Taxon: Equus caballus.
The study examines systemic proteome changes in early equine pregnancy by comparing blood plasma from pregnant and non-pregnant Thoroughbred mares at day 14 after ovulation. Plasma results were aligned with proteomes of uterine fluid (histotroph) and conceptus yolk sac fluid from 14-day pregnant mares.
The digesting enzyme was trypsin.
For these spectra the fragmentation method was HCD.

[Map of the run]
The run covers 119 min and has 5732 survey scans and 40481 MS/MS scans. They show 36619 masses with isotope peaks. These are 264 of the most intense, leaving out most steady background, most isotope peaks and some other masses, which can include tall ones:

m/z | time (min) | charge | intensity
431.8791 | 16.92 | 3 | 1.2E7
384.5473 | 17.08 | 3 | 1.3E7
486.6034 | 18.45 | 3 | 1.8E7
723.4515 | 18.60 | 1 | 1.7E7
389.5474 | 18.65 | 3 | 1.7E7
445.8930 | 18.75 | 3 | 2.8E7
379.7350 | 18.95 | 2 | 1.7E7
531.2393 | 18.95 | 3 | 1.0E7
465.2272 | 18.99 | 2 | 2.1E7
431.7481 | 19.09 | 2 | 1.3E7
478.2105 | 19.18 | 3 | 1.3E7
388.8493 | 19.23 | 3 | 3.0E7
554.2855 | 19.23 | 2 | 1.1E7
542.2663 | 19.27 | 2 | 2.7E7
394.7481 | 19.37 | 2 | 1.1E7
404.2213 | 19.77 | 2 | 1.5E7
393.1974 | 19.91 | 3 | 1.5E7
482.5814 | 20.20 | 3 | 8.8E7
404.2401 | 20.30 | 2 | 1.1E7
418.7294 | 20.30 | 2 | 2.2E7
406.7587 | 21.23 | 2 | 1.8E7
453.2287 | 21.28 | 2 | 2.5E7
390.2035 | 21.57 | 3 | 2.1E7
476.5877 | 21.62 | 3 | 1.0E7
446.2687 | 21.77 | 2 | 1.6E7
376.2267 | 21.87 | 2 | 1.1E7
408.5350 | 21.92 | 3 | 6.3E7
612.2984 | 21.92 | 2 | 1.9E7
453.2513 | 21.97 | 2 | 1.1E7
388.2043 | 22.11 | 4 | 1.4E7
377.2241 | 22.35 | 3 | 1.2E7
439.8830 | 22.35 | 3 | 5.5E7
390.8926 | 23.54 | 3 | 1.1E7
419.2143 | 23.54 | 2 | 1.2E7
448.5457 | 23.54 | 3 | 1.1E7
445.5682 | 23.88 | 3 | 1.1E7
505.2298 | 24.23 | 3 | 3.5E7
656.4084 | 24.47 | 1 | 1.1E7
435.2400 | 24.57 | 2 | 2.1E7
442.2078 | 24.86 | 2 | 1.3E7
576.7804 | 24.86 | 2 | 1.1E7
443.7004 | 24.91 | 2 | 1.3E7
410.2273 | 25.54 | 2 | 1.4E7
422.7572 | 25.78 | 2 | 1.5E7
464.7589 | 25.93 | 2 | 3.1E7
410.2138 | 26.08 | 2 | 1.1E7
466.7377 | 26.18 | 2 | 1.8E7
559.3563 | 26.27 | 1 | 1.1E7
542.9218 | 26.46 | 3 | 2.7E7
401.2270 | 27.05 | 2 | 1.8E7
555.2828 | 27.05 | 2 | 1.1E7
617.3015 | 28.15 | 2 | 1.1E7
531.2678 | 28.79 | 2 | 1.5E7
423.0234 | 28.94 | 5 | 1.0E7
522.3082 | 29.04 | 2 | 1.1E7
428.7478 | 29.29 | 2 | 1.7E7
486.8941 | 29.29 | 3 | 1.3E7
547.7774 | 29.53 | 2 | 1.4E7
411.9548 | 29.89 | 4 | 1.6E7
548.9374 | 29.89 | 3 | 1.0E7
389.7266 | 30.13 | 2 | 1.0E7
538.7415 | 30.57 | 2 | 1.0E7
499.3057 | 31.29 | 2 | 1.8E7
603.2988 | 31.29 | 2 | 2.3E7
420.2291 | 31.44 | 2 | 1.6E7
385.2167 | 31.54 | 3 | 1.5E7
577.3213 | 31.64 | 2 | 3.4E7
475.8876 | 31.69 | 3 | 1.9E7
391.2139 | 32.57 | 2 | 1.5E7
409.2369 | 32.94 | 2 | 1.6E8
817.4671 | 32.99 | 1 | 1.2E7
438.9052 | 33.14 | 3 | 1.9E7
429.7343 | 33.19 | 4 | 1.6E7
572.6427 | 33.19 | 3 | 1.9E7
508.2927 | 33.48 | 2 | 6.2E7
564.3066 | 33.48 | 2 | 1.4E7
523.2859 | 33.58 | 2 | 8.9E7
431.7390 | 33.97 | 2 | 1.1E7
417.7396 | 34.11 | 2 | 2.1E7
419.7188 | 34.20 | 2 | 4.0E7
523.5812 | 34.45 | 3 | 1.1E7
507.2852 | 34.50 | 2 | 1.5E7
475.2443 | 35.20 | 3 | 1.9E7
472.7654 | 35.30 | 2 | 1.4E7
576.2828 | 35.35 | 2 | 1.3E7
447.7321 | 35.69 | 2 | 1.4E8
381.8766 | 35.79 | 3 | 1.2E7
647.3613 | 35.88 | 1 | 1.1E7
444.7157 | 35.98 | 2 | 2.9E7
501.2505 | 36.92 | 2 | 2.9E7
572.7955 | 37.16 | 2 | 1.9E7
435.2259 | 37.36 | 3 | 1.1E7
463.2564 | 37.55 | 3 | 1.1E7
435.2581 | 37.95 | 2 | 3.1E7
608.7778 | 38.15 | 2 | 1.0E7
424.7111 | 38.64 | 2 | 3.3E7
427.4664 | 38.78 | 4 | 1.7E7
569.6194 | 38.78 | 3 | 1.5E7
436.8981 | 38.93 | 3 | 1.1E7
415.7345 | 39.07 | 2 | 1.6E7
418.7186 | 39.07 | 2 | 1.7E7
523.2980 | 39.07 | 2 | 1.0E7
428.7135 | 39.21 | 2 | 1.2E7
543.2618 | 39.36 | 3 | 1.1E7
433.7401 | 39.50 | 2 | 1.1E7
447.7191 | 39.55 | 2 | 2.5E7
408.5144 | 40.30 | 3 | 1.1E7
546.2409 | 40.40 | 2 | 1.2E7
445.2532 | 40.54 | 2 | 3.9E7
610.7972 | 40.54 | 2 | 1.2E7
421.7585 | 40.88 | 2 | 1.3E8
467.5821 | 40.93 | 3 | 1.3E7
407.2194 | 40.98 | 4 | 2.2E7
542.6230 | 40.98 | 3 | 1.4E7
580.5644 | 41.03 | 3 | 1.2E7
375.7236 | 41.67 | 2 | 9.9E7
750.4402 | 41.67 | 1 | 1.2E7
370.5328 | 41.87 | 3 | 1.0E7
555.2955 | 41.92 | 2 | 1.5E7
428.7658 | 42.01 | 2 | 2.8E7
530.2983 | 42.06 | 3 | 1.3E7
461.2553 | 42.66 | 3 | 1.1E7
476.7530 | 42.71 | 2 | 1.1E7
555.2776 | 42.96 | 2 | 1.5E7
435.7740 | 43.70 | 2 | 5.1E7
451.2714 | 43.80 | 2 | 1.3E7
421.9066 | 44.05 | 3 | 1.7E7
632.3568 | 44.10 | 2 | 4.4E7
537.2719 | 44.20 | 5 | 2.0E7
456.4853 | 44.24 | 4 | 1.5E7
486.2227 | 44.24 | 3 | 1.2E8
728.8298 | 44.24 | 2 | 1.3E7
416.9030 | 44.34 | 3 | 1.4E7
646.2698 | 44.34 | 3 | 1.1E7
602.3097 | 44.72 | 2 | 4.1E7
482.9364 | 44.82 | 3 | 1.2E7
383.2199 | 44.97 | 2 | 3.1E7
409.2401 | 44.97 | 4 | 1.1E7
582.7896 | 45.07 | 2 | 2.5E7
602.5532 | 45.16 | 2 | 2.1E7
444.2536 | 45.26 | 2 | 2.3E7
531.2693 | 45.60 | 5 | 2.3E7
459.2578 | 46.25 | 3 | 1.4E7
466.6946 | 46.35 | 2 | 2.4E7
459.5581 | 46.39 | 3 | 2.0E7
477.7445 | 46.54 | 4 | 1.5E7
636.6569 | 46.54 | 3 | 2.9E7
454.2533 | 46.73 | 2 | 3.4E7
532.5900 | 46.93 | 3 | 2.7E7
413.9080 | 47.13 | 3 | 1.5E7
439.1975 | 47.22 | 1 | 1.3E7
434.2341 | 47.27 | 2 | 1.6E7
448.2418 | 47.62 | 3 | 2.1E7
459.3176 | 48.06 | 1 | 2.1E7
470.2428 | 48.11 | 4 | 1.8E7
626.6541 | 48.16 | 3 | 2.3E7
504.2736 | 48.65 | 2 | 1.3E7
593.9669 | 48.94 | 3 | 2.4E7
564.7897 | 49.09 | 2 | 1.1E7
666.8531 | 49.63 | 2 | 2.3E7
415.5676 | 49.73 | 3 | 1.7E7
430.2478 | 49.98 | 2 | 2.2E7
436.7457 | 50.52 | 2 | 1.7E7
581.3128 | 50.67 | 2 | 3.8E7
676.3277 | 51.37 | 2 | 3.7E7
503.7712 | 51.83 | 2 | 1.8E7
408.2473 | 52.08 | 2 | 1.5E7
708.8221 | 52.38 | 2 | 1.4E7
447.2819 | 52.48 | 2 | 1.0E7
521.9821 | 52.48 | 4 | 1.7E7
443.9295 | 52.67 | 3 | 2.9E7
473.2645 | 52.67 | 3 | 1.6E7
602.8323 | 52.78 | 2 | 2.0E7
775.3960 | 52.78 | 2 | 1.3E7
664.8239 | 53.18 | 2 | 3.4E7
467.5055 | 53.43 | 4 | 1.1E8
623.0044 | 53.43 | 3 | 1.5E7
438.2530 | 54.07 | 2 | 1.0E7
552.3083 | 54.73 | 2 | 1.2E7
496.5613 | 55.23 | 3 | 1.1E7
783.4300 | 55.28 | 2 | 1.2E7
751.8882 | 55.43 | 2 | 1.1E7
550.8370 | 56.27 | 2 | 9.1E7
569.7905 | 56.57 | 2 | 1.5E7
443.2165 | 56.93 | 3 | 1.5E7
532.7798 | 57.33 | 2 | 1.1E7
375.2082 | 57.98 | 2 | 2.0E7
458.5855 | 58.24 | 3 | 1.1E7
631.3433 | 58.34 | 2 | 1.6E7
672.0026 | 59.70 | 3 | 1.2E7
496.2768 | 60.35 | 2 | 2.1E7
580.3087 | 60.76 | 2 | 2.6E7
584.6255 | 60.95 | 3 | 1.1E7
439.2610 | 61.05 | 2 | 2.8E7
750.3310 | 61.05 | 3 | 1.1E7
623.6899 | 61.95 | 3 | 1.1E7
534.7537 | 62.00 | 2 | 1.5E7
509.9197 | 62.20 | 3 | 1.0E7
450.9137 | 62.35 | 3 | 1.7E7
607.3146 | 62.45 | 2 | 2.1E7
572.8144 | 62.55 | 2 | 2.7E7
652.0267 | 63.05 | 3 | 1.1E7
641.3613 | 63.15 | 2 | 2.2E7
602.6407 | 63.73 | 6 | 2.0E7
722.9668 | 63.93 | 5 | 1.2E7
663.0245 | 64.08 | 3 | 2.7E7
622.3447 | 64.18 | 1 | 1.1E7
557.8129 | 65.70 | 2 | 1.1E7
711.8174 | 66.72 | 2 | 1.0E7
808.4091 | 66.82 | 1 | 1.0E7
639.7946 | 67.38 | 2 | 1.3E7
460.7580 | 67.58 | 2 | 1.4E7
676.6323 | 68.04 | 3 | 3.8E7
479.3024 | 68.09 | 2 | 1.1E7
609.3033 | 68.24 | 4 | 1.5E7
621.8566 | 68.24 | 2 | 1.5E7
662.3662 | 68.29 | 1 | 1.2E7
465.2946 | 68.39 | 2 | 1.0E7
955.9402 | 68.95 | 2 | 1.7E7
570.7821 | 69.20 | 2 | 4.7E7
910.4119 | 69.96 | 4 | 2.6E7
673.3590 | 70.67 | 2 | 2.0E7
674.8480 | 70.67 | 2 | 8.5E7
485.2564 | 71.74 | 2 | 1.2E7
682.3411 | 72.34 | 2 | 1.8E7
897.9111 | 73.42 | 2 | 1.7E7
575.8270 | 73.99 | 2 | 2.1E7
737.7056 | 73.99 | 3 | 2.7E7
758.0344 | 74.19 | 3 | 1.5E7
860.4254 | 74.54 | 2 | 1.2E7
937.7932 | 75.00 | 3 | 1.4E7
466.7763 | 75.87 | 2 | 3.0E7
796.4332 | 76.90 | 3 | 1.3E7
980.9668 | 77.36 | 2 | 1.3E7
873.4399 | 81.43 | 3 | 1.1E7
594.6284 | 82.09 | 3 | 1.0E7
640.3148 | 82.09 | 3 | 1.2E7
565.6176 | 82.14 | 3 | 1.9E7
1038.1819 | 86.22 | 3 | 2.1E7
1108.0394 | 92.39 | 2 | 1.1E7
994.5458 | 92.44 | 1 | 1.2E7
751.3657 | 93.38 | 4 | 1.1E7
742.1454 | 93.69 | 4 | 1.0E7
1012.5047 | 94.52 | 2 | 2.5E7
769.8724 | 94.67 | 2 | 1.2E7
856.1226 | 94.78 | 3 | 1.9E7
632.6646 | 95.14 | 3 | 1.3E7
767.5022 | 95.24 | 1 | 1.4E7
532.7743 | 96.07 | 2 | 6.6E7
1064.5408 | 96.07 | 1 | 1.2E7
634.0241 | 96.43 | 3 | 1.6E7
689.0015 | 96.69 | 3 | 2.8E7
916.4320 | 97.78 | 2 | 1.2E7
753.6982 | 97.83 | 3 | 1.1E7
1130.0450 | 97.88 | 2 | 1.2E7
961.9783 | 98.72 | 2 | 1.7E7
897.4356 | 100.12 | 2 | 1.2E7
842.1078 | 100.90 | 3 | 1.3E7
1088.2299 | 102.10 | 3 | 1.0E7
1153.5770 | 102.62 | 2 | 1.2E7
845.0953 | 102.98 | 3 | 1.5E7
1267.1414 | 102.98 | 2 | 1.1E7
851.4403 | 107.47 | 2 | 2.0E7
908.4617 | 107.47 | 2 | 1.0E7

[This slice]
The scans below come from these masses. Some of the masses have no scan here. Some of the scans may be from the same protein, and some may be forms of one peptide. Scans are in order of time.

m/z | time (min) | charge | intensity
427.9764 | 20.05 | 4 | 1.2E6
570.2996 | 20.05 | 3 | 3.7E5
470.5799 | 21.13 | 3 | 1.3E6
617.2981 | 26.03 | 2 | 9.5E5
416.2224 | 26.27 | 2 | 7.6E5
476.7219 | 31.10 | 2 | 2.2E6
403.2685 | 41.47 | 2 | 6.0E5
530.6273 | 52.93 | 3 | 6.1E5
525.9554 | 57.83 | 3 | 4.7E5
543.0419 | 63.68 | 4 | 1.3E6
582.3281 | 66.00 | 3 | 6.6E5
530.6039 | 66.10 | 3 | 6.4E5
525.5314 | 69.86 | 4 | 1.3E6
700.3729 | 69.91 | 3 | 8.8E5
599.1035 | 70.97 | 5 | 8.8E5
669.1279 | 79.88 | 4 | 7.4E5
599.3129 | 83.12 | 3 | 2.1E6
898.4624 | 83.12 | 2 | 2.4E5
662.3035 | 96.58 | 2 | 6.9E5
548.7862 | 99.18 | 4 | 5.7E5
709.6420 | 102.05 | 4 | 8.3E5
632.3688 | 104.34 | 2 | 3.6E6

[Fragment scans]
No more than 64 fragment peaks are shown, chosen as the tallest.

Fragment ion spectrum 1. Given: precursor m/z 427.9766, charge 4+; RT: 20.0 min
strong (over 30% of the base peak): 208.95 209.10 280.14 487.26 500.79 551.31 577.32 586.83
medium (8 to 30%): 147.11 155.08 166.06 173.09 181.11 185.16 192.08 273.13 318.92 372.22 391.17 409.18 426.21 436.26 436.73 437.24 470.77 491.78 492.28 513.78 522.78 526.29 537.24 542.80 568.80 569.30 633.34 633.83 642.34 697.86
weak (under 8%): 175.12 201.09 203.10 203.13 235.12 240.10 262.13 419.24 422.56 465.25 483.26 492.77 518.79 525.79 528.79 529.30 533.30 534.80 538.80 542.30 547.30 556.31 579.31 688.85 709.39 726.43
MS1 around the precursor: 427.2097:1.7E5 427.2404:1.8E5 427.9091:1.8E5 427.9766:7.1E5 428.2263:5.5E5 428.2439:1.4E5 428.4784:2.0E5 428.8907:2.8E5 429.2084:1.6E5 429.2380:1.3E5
ID: AHAEQATEQLRRNGK, probability 0.99
Protein: Bile acid-CoA:amino acid N-acyltransferase (BAAT, F7CVD9)
Ion assignments: 147.11 (y_1) | 155.08 (internal AT-H2O) | 173.09 (internal AT) | 181.11 (a_2) | 201.09 (internal AE) | 209.10 (b_2) | 262.13 (b_3-H2O) | 280.14 (b_3) | 391.17 (b_4-H2O) | 409.18 (b_4) | 436.26 (y_7²⁺) | 491.78 (y_8-H2O²⁺) | 492.28 (y_8-H2O²⁺ iso1) | 500.79 (y_8²⁺) | 537.24 (b_5) | 542.30 (y_9-H2O²⁺) | 542.80 (y_9-NH3²⁺) | 551.31 (y_9²⁺) | 586.83 (y_10²⁺) | 642.34 (y_11-NH3²⁺)

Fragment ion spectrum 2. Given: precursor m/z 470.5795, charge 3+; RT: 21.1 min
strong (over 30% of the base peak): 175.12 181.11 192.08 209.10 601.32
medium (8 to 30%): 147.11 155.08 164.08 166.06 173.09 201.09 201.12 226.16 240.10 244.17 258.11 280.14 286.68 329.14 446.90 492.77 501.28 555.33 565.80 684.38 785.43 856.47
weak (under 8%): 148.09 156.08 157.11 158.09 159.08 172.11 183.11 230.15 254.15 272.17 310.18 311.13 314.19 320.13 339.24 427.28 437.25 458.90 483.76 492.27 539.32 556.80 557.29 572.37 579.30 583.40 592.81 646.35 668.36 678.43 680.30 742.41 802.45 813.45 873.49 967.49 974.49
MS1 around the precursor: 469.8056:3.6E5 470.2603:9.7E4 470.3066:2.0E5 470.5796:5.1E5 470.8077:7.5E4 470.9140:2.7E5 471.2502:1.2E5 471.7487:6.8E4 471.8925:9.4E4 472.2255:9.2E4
Compared with scan 1, this peptide measures about 299.16 Da lighter. Recurring here: that scan's b_2 and b_3. Moved by the same mass, divided by the ion's charge: scan 1's y_7²⁺ to 286.68 (y_4²⁺ here), y_10²⁺ to 437.25 (y_7²⁺ here).
ID: AHAEQATEQLRR, probability 0.99
Protein: Bile acid-CoA:amino acid N-acyltransferase (BAAT, F7CVD9)
Ion assignments: 155.08 (internal AT-H2O) | 157.11 (y_1-H2O) | 158.09 (y_1-NH3) | 173.09 (internal AT) | 175.12 (y_1) | 181.11 (a_2) | 201.09 (internal AE) | 209.10 (b_2) | 240.10 (internal EQ-H2O) | 258.11 (internal EQ) | 280.14 (b_3) | 286.68 (y_4²⁺) | 311.13 (internal AEQ-H2O) | 314.19 (y_2-NH3) | 329.14 (internal AEQ) | 427.28 (y_3-NH3) | 437.25 (y_7²⁺) | 446.90 (y_11³⁺) | 492.27 (y_8-H2O²⁺) | 492.77 (y_8-NH3²⁺) | 501.28 (y_8²⁺) | 555.33 (y_4-NH3) | 556.80 (y_9-H2O²⁺) | 557.29 (y_9-NH3²⁺) | 565.80 (y_9²⁺) | 572.37 (y_4) | 592.81 (y_10-NH3²⁺) | 601.32 (y_10²⁺) | 684.38 (y_5-NH3) | 785.43 (y_6-NH3) | 802.45 (y_6) | 856.47 (y_7-NH3) | 873.49 (y_7)

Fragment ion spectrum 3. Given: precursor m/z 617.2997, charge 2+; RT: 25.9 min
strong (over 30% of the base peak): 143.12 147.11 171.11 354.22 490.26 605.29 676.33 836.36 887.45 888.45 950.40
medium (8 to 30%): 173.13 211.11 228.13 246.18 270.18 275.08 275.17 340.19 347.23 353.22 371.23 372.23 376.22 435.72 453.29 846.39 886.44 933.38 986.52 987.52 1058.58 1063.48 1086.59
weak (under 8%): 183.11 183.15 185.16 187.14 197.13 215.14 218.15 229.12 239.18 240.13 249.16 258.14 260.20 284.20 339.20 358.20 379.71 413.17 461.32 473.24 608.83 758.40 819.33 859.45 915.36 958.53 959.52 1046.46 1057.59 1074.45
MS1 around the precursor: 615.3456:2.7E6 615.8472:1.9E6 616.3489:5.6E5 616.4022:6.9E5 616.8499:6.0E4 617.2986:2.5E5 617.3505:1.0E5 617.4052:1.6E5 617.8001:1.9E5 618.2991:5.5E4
ID: AVINC(cam)ADNTGAK, probability 0.99
Protein: Large ribosomal subunit protein uL14 (RPL23, A0A3Q2LDJ2)
Ion assignments: 143.12 (a_2) | 147.11 (y_1) | 171.11 (b_2) | 218.15 (y_2) | 228.13 (internal IN) | 258.14 (y_3-NH3) | 275.08 (internal NC(cam)) | 275.17 (y_3) | 284.20 (b_3) | 358.20 (y_4-H2O) | 376.22 (y_4) | 473.24 (y_5-NH3) | 490.26 (y_5) | 605.29 (y_6) | 676.33 (y_7) | 819.33 (y_8-NH3) | 836.36 (y_8) | 933.38 (y_9-NH3) | 950.40 (y_9) | 1046.46 (y_10-NH3) | 1063.48 (y_10)

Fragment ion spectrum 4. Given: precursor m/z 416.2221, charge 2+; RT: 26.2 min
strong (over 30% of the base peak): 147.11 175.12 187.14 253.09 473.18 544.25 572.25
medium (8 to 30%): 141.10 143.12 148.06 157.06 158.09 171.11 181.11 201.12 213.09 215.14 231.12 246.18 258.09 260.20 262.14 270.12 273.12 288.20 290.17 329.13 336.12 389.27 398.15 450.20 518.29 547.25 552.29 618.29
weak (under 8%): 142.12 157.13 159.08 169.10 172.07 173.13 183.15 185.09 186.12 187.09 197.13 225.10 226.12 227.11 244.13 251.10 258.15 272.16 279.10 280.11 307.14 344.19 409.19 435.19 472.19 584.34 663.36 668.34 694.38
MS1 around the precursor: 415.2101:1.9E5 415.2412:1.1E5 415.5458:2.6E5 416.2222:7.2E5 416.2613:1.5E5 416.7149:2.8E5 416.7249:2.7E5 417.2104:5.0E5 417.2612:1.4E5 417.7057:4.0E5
ID: HDYGVLK, probability 0.95
Protein: Peroxiredoxin-2 (PRDX2, F7BFT1)
Ion assignments: 147.11 (y_1) | 225.10 (a_2) | 253.09 (b_2) | 260.20 (y_2) | 336.12 (internal DYG) | 398.15 (b_3-H2O) | 435.19 (internal DYGV) | 473.18 (b_4) | 544.25 (a_5) | 572.25 (b_5) | 694.38 (y_6)

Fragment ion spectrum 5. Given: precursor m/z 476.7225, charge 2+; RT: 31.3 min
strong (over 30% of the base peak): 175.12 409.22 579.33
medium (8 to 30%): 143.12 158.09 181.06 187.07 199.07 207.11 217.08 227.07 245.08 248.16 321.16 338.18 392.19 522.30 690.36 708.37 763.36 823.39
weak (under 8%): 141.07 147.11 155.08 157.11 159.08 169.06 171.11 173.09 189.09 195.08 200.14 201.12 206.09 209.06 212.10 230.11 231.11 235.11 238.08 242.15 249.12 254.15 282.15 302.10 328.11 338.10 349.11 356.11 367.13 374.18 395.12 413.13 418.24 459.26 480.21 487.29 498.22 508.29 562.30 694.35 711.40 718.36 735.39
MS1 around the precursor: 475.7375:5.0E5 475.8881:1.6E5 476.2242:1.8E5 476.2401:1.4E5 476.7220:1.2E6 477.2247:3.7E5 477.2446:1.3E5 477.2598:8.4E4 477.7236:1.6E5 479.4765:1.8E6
ID: EDEGIAYR, probability 0.99
Protein: Peroxiredoxin-2 (PRDX2, F7BFT1)
Ion assignments: 143.12 (internal GI-CO) | 157.11 (y_1-H2O) | 158.09 (y_1-NH3) | 159.08 (internal EG-CO) | 169.06 (internal EG-H2O) | 171.11 (internal GI) | 175.12 (y_1) | 187.07 (internal EG) | 207.11 (internal AY-CO) | 217.08 (a_2) | 227.07 (b_2-H2O) | 235.11 (internal AY) | 242.15 (internal GIA) | 245.08 (b_2) | 302.10 (internal DEG) | 321.16 (y_2-NH3) | 338.18 (y_2) | 356.11 (b_3-H2O) | 392.19 (y_3-NH3) | 409.22 (y_3) | 413.13 (b_4-H2O) | 522.30 (y_4) | 562.30 (y_5-NH3) | 579.33 (y_5) | 690.36 (y_6-H2O) | 708.37 (y_6) | 823.39 (y_7)

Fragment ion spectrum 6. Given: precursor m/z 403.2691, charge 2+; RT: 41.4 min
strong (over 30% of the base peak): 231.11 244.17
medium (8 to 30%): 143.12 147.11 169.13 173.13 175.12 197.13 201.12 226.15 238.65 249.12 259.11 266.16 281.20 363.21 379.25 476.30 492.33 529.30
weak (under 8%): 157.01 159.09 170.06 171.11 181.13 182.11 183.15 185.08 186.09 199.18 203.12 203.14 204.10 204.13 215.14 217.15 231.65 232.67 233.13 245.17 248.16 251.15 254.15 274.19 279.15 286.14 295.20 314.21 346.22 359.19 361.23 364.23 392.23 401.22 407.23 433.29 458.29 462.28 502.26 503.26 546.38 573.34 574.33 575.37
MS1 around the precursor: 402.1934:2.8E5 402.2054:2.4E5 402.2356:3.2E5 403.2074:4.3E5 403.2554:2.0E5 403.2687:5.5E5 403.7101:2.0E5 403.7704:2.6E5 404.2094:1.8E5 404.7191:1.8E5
ID: KHLIPVV, probability 0.40 / something else, probability 0.60
Protein: Bile acid-CoA:amino acid N-acyltransferase (BAAT, F7CVD9), if the peptide is right
Ion assignments: 217.15 (y_2) | 266.16 (b_2) | 295.20 (b_5²⁺) | 314.21 (y_3) | 361.23 (b_3-H2O) | 379.25 (b_3) | 492.33 (b_4)

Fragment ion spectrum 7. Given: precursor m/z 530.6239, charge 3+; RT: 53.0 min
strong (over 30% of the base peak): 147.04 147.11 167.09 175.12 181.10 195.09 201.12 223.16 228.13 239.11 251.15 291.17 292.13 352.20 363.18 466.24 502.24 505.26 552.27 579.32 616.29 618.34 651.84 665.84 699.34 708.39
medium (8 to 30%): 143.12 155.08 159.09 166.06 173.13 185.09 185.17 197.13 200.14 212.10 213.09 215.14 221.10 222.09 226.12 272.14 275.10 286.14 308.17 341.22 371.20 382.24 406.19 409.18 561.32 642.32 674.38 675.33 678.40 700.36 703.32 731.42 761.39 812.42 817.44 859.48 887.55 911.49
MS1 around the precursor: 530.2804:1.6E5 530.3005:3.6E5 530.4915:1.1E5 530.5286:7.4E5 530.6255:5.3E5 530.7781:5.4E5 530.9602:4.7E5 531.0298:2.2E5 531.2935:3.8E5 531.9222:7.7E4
ID: RDVMNSPFRVQLK, probability 0.99
Protein: Bile acid-CoA:amino acid N-acyltransferase (BAAT, F7CVD9)
Ion assignments: 147.11 (y_1) | 272.14 (b_2) | 371.20 (b_3) | 502.24 (b_4) | 552.27 (b_9²⁺) | 616.29 (b_5) | 665.84 (b_11²⁺) | 703.32 (b_6) | 887.55 (y_7)

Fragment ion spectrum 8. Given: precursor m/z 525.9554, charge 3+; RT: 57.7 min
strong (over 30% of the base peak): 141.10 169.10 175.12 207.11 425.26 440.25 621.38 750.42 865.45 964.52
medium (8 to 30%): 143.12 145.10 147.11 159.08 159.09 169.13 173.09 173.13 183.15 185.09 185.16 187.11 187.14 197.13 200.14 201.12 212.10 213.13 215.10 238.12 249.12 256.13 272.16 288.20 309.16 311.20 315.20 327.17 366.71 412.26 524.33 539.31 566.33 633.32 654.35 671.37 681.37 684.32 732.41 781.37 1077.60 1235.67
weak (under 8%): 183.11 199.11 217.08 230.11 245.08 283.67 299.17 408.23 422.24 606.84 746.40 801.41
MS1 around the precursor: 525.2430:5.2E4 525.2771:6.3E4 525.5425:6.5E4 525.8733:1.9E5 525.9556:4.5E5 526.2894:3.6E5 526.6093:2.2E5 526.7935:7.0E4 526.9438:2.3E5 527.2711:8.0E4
ID: ATPASALVDEPVHIR, probability 0.99
Protein: Bile acid-CoA:amino acid N-acyltransferase (BAAT, F7CVD9)
Ion assignments: 141.10 (internal PA-CO) | 145.10 (a_2) | 159.08 (internal AS) | 169.10 (internal PA) | 169.13 (internal PV-CO) | 173.09 (b_2) | 175.12 (y_1) | 187.11 (internal VD-CO) | 197.13 (internal PV) | 199.11 (internal TP) | 212.10 (internal ASA-H2O) | 213.13 (y_3²⁺) | 215.10 (internal VD) | 217.08 (internal DE-CO) | 230.11 (internal ASA) | 238.12 (internal PAS-H2O) | 245.08 (internal DE) | 256.13 (internal PAS) | 272.16 (internal SAL) | 288.20 (y_2) | 311.20 (y_5²⁺) | 327.17 (internal PASA) | 366.71 (y_6-H2O²⁺) | 408.23 (y_3-NH3) | 425.26 (y_3) | 440.25 (internal PASAL) | 524.33 (y_4) | 539.31 (y_9²⁺) | 621.38 (y_5) | 732.41 (y_6-H2O) | 750.42 (y_6) | 865.45 (y_7) | 964.52 (y_8) | 1077.60 (y_9) | 1235.67 (y_11)

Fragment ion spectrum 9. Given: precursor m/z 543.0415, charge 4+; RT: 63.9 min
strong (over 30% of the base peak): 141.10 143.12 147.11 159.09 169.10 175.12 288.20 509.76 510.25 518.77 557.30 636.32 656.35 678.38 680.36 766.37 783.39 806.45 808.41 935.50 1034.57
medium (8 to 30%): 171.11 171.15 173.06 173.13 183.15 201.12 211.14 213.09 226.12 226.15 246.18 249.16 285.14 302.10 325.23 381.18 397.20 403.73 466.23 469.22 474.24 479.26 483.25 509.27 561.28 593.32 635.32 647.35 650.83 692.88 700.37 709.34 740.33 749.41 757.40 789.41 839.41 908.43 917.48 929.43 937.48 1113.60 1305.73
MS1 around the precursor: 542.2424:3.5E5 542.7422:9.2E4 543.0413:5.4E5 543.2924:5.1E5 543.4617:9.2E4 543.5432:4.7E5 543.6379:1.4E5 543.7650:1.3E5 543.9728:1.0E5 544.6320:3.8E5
ID: KPAPDFHATAVVEGAFREVK, probability 0.99
Protein: Peroxiredoxin-2 (PRDX2, F7BFT1)
Ion assignments: 147.11 (y_1) | 226.15 (b_2) | 246.18 (y_2) | 381.18 (internal PAPD) | 397.20 (b_7²⁺) | 403.73 (y_7²⁺) | 474.24 (b_14³⁺) | 483.25 (b_9²⁺) | 509.27 (b_5) | 509.76 (b_10-H2O²⁺) | 510.25 (b_10-NH3²⁺) | 518.77 (b_10²⁺) | 656.35 (b_6) | 678.38 (y_5) | 680.36 (y_13-NH3²⁺) | 757.40 (y_14²⁺) | 806.45 (y_7) | 917.48 (y_8-H2O) | 935.50 (y_8) | 1034.57 (y_9) | 1305.73 (y_12)

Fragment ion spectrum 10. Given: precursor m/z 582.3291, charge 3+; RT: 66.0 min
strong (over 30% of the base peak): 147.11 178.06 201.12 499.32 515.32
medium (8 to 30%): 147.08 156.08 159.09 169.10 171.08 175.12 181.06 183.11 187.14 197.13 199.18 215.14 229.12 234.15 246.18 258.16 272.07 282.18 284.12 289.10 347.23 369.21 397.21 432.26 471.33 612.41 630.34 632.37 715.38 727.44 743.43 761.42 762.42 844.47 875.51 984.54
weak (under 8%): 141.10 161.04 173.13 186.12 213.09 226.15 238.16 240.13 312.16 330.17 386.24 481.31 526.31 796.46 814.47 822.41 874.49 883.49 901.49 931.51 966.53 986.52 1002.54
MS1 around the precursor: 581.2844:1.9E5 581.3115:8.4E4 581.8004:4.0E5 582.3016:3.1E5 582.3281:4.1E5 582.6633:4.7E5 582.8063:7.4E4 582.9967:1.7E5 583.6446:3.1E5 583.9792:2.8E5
ID: KGSLLIDSSTIDPAISK, probability 0.99
Protein: 3-hydroxyisobutyrate dehydrogenase (HIBADH, F6XXT9)
Ion assignments: 147.11 (y_1) | 169.10 (b_2-NH3) | 186.12 (b_2) | 187.14 (internal TI-CO) | 197.13 (internal TI-H2O) | 201.12 (y_4-NH3²⁺) | 213.09 (internal DP) | 215.14 (internal TI) | 229.12 (internal ID) | 234.15 (y_2) | 258.16 (y_5²⁺) | 282.18 (internal PAI) | 284.12 (internal DPA) | 312.16 (internal TID-H2O) | 330.17 (internal TID) | 347.23 (y_3) | 369.21 (b_4-NH3) | 386.24 (b_4) | 397.21 (internal IDPA) | 471.33 (a_5) | 481.31 (b_5-H2O) | 499.32 (b_5) | 515.32 (y_5) | 612.41 (b_6) | 630.34 (y_6) | 727.44 (b_7) | 743.43 (y_7) | 796.46 (b_8-H2O) | 814.47 (b_8) | 844.47 (y_8) | 883.49 (b_9-H2O) | 901.49 (b_9) | 931.51 (y_9) | 984.54 (b_10-H2O) | 1002.54 (b_10)

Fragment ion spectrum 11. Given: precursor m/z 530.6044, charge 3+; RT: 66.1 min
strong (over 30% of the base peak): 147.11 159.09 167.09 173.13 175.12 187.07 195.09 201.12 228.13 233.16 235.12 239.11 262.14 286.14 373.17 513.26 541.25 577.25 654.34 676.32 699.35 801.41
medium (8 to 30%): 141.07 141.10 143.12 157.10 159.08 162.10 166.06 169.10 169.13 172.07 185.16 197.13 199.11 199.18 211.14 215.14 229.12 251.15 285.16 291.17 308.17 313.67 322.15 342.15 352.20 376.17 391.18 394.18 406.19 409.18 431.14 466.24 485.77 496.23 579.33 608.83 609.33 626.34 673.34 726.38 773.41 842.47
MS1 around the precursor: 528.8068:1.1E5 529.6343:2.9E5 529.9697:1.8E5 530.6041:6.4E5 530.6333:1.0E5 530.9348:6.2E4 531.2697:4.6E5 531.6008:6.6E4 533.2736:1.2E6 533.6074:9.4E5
ID: AQGHFLFIVGEEDK, probability 0.99
Protein: Bile acid-CoA:amino acid N-acyltransferase (BAAT, F7CVD9)
Ion assignments: 147.11 (y_1) | 239.11 (b_3-H2O) | 262.14 (y_2) | 286.14 (internal VGE) | 342.15 (internal GHF) | 373.17 (y_3-H2O) | 391.18 (y_3) | 394.18 (b_4) | 431.14 (internal GEED) | 513.26 (a_5) | 541.25 (b_5) | 577.25 (y_5) | 626.34 (a_6) | 654.34 (b_6) | 676.32 (y_6) | 773.41 (a_7) | 801.41 (b_7)

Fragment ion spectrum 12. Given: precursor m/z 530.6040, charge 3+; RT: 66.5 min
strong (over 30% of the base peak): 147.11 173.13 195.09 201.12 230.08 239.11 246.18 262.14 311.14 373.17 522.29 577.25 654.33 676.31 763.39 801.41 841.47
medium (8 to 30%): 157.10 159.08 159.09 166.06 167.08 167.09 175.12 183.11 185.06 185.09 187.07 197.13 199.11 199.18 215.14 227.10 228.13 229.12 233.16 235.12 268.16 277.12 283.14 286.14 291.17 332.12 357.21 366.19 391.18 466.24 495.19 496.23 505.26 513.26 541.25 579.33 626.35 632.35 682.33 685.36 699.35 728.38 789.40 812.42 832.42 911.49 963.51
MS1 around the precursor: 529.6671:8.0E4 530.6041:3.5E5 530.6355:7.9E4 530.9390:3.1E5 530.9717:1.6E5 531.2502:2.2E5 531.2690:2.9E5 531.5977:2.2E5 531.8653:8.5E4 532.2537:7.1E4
Same precursor as scan 11 and at about the same time. Shared peaks include scan 11's b_5, b_6, b_7, y_1, y_2, y_3, y_5 and y_6.
ID: AQGHFLFIVGEEDK, probability 0.99
Protein: Bile acid-CoA:amino acid N-acyltransferase (BAAT, F7CVD9)
Ion assignments: 147.11 (y_1) | 239.11 (b_3-H2O) | 262.14 (y_2) | 286.14 (internal VGE) | 373.17 (y_3-H2O) | 391.18 (y_3) | 513.26 (a_5) | 541.25 (b_5) | 577.25 (y_5) | 654.33 (b_6) | 676.31 (y_6) | 789.40 (y_7) | 801.41 (b_7)

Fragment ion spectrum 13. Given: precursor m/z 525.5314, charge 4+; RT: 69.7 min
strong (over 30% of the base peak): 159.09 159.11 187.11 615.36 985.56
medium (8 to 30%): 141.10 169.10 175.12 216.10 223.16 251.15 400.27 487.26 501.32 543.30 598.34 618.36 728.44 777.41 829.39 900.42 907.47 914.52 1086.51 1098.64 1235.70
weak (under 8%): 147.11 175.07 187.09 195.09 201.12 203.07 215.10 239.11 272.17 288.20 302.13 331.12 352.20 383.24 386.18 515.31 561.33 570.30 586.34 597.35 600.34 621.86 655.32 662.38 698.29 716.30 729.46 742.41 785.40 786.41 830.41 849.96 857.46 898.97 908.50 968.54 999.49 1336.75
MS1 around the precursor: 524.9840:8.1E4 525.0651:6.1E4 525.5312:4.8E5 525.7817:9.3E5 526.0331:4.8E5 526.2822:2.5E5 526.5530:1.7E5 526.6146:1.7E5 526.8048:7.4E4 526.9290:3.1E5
ID: VSVDSQFTHLAWINTPRK, probability 0.99
Protein: Peroxiredoxin-2 (PRDX2, F7BFT1)
Ion assignments: 147.11 (y_1) | 159.09 (immonium W) | 159.11 (a_2) | 169.10 (b_2-H2O) | 175.07 (internal DS-CO) | 187.11 (b_2) | 203.07 (internal DS) | 215.10 (internal VD) | 216.10 (internal SQ) | 223.16 (internal HL-CO) | 239.11 (internal TH) | 251.15 (internal HL) | 302.13 (internal SVD) | 331.12 (internal DSQ) | 352.20 (internal THL) | 383.24 (y_3-NH3) | 386.18 (internal FTH) | 400.27 (y_3) | 501.32 (y_4) | 597.35 (y_5-H2O) | 598.34 (y_5-NH3) | 615.36 (y_5) | 618.36 (y_10²⁺) | 728.44 (y_6) | 742.41 (y_12²⁺) | 849.96 (y_14²⁺) | 907.47 (y_15²⁺) | 914.52 (y_7) | 968.54 (y_8-NH3) | 985.56 (y_8) | 1098.64 (y_9) | 1235.70 (y_10) | 1336.75 (y_11)

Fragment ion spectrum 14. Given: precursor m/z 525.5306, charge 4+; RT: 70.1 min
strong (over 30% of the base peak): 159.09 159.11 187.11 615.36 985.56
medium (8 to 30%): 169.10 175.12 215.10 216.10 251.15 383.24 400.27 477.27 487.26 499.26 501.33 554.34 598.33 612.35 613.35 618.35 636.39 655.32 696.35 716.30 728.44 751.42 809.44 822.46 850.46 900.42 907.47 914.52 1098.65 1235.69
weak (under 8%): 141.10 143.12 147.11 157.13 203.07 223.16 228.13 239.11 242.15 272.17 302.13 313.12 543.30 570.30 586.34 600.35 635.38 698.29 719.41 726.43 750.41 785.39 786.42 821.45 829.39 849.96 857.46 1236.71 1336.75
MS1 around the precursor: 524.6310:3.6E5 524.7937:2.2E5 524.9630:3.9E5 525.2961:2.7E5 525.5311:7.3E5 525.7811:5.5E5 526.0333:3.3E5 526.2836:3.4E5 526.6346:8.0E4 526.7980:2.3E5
Same precursor as scan 13 and at about the same time. Recurring here: scan 13's y_7, y_8, y_9, y_10, y_10²⁺, y_11, y_14²⁺ and y_15²⁺.
ID: VSVDSQFTHLAWINTPRK, probability 0.99
Protein: Peroxiredoxin-2 (PRDX2, F7BFT1)
Ion assignments: 147.11 (y_1) | 159.09 (immonium W) | 159.11 (a_2) | 169.10 (b_2-H2O) | 187.11 (b_2) | 203.07 (internal DS) | 215.10 (internal VD) | 216.10 (internal SQ) | 223.16 (internal HL-CO) | 228.13 (internal IN) | 239.11 (internal TH) | 251.15 (internal HL) | 302.13 (internal SVD) | 383.24 (y_3-NH3) | 400.27 (y_3) | 598.33 (y_5-NH3) | 615.36 (y_5) | 618.35 (y_10²⁺) | 728.44 (y_6) | 849.96 (y_14²⁺) | 850.46 (y_14²⁺ iso1) | 907.47 (y_15²⁺) | 914.52 (y_7) | 985.56 (y_8) | 1098.65 (y_9) | 1235.69 (y_10) | 1336.75 (y_11)

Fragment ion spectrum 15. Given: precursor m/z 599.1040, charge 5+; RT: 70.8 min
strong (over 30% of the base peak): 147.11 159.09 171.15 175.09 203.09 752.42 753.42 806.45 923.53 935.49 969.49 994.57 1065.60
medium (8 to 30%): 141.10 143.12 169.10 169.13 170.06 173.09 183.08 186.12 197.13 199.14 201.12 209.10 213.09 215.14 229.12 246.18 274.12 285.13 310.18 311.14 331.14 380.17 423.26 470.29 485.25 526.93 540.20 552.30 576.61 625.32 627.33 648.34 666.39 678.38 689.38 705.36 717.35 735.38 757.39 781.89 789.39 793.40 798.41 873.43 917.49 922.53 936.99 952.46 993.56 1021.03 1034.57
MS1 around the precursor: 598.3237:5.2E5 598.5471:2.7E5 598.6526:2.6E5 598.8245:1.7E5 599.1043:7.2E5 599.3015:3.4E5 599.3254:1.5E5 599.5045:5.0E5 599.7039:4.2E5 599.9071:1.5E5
Compared with scan 9, the neutral mass is about 822.35 Da heavier. Shared peaks include that scan's y_1, y_2, y_7, y_8 and y_9.
ID: (ac)-AC(cam)GNAHIGKPAPDFHATAVVEGAFREVK, probability 0.90
Protein: Peroxiredoxin-2 (PRDX2, F7BFT1)
Ion assignments: 147.11 (y_1) | 246.18 (y_2) | 806.45 (y_7) | 917.49 (y_8-H2O) | 935.49 (y_8) | 936.99 (y_17²⁺) | 1021.03 (y_19²⁺) | 1034.57 (y_9)
Probably co-isolated: MAAGISLELYK, charge 2, m/z 598.32; its peaks: 203.09 (b_2) | 274.12 (b_3) | 310.18 (y_2) | 331.14 (b_4) | 423.26 (y_3) | 552.30 (y_4) | 752.42 (y_6) | 922.53 (y_8) | 993.56 (y_9)

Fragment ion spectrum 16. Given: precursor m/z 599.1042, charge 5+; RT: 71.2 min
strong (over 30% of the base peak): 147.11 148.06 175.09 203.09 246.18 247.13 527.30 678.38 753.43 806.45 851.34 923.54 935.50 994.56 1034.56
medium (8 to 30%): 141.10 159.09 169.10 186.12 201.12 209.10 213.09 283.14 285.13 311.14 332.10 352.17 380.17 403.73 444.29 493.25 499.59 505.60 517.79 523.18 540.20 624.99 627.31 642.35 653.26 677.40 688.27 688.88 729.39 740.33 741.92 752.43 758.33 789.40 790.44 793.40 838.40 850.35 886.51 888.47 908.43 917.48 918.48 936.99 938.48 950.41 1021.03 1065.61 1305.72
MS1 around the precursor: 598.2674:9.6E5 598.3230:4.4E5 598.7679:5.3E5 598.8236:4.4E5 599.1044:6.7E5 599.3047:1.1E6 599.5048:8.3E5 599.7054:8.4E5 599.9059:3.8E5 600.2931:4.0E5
The same precursor as scan 15 and at about the same time. Shared peaks include scan 15's y_1, y_2, y_7, y_8, y_9, y_17²⁺ and y_19²⁺.
ID: (ac)-AC(cam)GNAHIGKPAPDFHATAVVEGAFREVK, probability 0.90
Protein: Peroxiredoxin-2 (PRDX2, F7BFT1)
Ion assignments: 147.11 (y_1) | 246.18 (y_2) | 332.10 (internal C(cam)GN) | 380.17 (internal GNAH) | 403.73 (y_7²⁺) | 517.79 (y_9²⁺) | 624.99 (y_17³⁺) | 688.88 (y_13²⁺) | 806.45 (y_7) | 888.47 (y_16²⁺) | 917.48 (y_8-H2O) | 918.48 (y_8-NH3) | 935.50 (y_8) | 936.99 (y_17²⁺) | 1021.03 (y_19²⁺) | 1034.56 (y_9) | 1305.72 (y_12)

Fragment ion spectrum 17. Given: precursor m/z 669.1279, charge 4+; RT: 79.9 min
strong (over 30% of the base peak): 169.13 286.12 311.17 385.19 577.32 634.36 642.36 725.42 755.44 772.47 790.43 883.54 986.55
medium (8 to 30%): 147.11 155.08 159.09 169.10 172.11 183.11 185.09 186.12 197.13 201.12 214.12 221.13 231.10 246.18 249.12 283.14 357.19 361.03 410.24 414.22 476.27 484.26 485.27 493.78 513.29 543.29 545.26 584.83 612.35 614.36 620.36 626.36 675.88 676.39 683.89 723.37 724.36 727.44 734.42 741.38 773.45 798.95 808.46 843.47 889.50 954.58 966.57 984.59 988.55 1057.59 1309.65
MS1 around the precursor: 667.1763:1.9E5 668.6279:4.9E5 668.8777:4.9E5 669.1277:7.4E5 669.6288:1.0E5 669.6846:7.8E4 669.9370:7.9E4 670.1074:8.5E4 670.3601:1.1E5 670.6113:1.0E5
ID: no peptide assigned

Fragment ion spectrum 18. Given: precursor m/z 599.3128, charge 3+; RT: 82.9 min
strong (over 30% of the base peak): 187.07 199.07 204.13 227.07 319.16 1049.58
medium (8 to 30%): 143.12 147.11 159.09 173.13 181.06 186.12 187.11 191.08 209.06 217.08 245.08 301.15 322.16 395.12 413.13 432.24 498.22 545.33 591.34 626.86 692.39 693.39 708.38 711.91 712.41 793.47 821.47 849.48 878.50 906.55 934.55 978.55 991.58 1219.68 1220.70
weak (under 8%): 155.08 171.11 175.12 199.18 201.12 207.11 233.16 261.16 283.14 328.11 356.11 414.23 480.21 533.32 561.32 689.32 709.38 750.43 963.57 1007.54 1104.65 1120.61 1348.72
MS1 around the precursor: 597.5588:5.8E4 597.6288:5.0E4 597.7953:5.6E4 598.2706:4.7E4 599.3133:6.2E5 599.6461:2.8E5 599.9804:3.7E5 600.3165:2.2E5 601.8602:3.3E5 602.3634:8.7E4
ID: EDEGIAYRGLFIIDGK, probability 0.99
Protein: Peroxiredoxin-2 (PRDX2, F7BFT1)
Ion assignments: 143.12 (internal GI-CO) | 147.11 (y_1) | 171.11 (internal GI) | 186.12 (y_2-H2O) | 187.07 (internal EG) | 187.11 (y_2-NH3) | 204.13 (y_2) | 217.08 (a_2) | 227.07 (b_2-H2O) | 233.16 (internal LF-CO) | 245.08 (b_2) | 261.16 (internal LF) | 301.15 (y_3-H2O) | 319.16 (y_3) | 356.11 (b_3-H2O) | 413.13 (b_4-H2O) | 414.23 (y_4-H2O) | 432.24 (y_4) | 545.33 (y_5) | 591.34 (y_10²⁺) | 626.86 (y_11²⁺) | 692.39 (y_6) | 711.91 (y_13²⁺) | 712.41 (y_13²⁺ iso1)

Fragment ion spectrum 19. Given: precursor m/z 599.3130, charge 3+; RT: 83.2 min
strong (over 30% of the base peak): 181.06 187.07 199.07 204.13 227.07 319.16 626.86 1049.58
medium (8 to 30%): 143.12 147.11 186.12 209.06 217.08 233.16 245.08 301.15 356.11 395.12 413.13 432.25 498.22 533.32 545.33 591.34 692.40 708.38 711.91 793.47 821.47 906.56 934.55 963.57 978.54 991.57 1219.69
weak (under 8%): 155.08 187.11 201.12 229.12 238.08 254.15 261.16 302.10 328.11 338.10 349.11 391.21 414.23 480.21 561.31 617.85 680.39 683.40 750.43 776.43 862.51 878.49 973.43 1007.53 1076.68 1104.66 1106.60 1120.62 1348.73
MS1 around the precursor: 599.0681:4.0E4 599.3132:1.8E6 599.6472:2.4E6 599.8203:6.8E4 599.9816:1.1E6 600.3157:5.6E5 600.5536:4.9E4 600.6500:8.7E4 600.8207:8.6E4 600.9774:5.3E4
The same precursor as scan 18 and at about the same time. Recurring here: that scan's y_2, y_3, y_4, y_5, y_6, y_10²⁺, y_11²⁺ and y_13²⁺.
ID: EDEGIAYRGLFIIDGK, probability 0.99
Protein: Peroxiredoxin-2 (PRDX2, F7BFT1)
Ion assignments: 147.11 (y_1) | 186.12 (y_2-H2O) | 187.07 (internal EG) | 187.11 (y_2-NH3) | 201.12 (internal ID-CO) | 204.13 (y_2) | 217.08 (a_2) | 227.07 (b_2-H2O) | 229.12 (internal ID) | 233.16 (internal LF-CO) | 245.08 (b_2) | 261.16 (internal LF) | 301.15 (y_3-H2O) | 302.10 (internal DEG) | 319.16 (y_3) | 356.11 (b_3-H2O) | 391.21 (internal AYR) | 413.13 (b_4-H2O) | 414.23 (y_4-H2O) | 432.25 (y_4) | 545.33 (y_5) | 591.34 (y_10²⁺) | 617.85 (y_11-H2O²⁺) | 626.86 (y_11²⁺) | 683.40 (y_12²⁺) | 692.40 (y_6) | 711.91 (y_13²⁺) | 776.43 (y_14²⁺) | 862.51 (y_8) | 973.43 (b_9-H2O)

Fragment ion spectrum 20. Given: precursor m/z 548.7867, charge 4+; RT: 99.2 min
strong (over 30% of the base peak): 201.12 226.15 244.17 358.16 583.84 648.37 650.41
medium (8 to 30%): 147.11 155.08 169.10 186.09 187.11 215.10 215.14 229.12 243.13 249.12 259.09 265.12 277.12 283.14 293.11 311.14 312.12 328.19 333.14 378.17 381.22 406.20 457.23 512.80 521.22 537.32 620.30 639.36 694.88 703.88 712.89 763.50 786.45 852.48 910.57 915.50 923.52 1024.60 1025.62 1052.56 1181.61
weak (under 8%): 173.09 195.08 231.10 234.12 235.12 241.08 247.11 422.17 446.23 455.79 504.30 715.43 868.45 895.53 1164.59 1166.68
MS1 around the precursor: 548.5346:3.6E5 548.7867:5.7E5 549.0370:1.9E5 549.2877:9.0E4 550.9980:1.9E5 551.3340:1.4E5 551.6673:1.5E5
ID: VDLEYFEEAANFLLRHPK selected as M+1, probability 0.99
Protein: Bile acid-CoA:amino acid N-acyltransferase (BAAT, F7CVD9)
Ion assignments: 147.11 (y_1) | 186.09 (internal AN) | 187.11 (a_2) | 201.12 (internal DL-CO) | 215.10 (b_2) | 215.14 (internal LE-CO) | 226.15 (y_2-H2O) | 229.12 (internal DL) | 231.10 (internal EE-CO) | 235.12 (internal HP) | 241.08 (internal EE-H2O) | 243.13 (internal LE) | 244.17 (y_2) | 259.09 (internal EE) | 265.12 (internal EY-CO) | 283.14 (internal YF-CO) | 293.11 (internal EY) | 311.14 (internal YF) | 328.19 (b_3) | 358.16 (internal DLE) | 381.22 (y_3) | 406.20 (internal LEY) | 455.79 (y_7²⁺) | 457.23 (b_4) | 504.30 (y_8-NH3²⁺) | 512.80 (y_8²⁺) | 521.22 (internal DLEY) | 537.32 (y_4) | 583.84 (y_10²⁺) | 620.30 (b_5) | 639.36 (y_11-H2O²⁺) | 648.37 (y_11²⁺) | 650.41 (y_5) | 703.88 (y_12-H2O²⁺) | 712.89 (y_12²⁺) | 763.50 (y_6) | 910.57 (y_7) | 1024.60 (y_8) | 1166.68 (y_10)

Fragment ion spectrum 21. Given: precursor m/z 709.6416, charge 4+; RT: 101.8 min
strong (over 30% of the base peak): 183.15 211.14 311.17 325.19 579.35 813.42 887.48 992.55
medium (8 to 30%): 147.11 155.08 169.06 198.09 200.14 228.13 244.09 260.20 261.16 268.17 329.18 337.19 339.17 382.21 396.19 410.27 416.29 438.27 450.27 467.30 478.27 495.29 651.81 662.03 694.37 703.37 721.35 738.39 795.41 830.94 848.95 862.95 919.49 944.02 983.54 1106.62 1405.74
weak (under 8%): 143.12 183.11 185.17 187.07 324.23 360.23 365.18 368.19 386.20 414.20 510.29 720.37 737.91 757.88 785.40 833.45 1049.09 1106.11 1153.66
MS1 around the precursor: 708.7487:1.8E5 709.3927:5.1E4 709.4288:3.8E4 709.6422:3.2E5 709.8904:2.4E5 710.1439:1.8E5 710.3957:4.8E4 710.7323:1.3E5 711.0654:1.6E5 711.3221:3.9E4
ID: EGGLGPLNIPLLADVTRSLSHDYGVLK selected as M+1, probability 0.99
Protein: Peroxiredoxin-2 (PRDX2, F7BFT1)
Ion assignments: 147.11 (y_1) | 155.08 (internal GP) | 169.06 (b_2-H2O) | 183.15 (internal PL-CO) | 187.07 (b_2) | 200.14 (internal LN-CO) | 211.14 (internal PL) | 228.13 (internal LN) | 244.09 (b_3) | 260.20 (y_2) | 268.17 (internal LGP) | 324.23 (internal IPL) | 325.19 (internal PLN) | 339.17 (b_4-H2O) | 382.21 (internal GPLN) | 386.20 (a_5) | 396.19 (b_5-H2O) | 414.20 (b_5) | 416.29 (y_4) | 438.27 (internal PLNI) | 510.29 (internal PLLAD) | 579.35 (y_5) | 662.03 (y_18³⁺) | 694.37 (y_6) | 720.37 (b_8-H2O) | 721.35 (b_8-NH3) | 737.91 (y_13²⁺) | 795.41 (y_14²⁺) | 813.42 (y_7-H2O) | 830.94 (y_15²⁺) | 833.45 (b_9-H2O) | 887.48 (y_16²⁺) | 944.02 (y_17²⁺) | 983.54 (y_18-H2O²⁺) | 992.55 (y_18²⁺) | 1049.09 (y_19²⁺) | 1106.11 (y_20²⁺)

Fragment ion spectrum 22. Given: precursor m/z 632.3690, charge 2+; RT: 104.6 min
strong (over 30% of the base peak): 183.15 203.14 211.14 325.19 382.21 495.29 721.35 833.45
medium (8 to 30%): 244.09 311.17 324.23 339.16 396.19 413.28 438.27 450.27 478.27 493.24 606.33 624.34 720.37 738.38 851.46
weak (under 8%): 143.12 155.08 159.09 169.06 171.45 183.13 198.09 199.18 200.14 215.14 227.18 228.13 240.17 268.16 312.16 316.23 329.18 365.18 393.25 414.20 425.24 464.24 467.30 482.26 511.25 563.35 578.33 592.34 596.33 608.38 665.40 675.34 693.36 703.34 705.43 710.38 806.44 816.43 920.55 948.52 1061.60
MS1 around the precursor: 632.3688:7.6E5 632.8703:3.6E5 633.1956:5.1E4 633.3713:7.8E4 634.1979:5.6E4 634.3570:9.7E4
ID: EGGLGPLNIPLLA, probability 0.99
Protein: Peroxiredoxin-2 (PRDX2, F7BFT1)
Ion assignments: 155.08 (internal GP) | 169.06 (b_2-H2O) | 183.15 (internal PL-CO) | 199.18 (internal LL-CO) | 200.14 (internal LN-CO) | 203.14 (y_2) | 211.14 (internal PL) | 227.18 (internal LL) | 228.13 (internal LN) | 244.09 (b_3) | 268.16 (internal LGP) | 316.23 (y_3) | 324.23 (internal IPL) | 325.19 (internal PLN) | 339.16 (b_4-H2O) | 382.21 (internal GPLN) | 396.19 (b_5-H2O) | 413.28 (y_4) | 414.20 (b_5) | 438.27 (internal PLNI) | 493.24 (b_6-H2O) | 511.25 (b_6) | 606.33 (b_7-H2O) | 624.34 (b_7) | 710.38 (a_8) | 720.37 (b_8-H2O) | 721.35 (b_8-NH3) | 738.38 (b_8) | 833.45 (b_9-H2O) | 851.46 (b_9) | 948.52 (b_10) | 1061.60 (b_11)

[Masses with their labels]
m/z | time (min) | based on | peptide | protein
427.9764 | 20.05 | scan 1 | AHAEQATEQLRRNGK | BAAT
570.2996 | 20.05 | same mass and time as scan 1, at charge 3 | AHAEQATEQLRRNGK | BAAT
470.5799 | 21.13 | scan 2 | AHAEQATEQLRR | BAAT
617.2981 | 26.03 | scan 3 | AVINC(cam)ADNTGAK | RPL23
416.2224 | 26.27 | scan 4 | HDYGVLK | PRDX2
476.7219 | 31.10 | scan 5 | EDEGIAYR | PRDX2
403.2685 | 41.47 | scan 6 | KHLIPVV (only a guess) | BAAT, if the peptide is right
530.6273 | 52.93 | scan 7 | RDVMNSPFRVQLK | BAAT
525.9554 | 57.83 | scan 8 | ATPASALVDEPVHIR | BAAT
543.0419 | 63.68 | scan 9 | KPAPDFHATAVVEGAFREVK | PRDX2
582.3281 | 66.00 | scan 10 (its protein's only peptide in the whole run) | KGSLLIDSSTIDPAISK | HIBADH (rests on one peptide)
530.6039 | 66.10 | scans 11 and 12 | AQGHFLFIVGEEDK | BAAT
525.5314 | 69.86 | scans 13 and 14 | VSVDSQFTHLAWINTPRK | PRDX2
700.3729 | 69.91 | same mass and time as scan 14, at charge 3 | VSVDSQFTHLAWINTPRK | PRDX2
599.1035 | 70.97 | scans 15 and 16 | (ac)-AC(cam)GNAHIGKPAPDFHATAVVEGAFREVK | PRDX2
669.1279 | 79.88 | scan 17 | no label | -
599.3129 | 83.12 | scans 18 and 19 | EDEGIAYRGLFIIDGK | PRDX2
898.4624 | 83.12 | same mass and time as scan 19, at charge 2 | EDEGIAYRGLFIIDGK | PRDX2
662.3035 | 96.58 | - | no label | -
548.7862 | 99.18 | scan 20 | VDLEYFEEAANFLLRHPK selected as M+1 | BAAT
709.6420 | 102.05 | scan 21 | EGGLGPLNIPLLADVTRSLSHDYGVLK selected as M+1 | PRDX2
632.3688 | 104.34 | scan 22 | EGGLGPLNIPLLA | PRDX2

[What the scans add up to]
- Scans 1, 2, 7, 8, 11, 12 and 20: 6 peptides of Bile acid-CoA:amino acid N-acyltransferase (BAAT, F7CVD9). These scans cover residues 54-68, 142-154, 254-271, 365-378 and 384-398 of its 469 residues. Scan 6 may belong here too.
- Scans 4, 5, 9, 13, 14, 15, 16, 18, 19, 21 and 22: 8 peptides of Peroxiredoxin-2 (PRDX2, F7BFT1). These scans cover residues 2-29 and 75-135 of its 230 residues.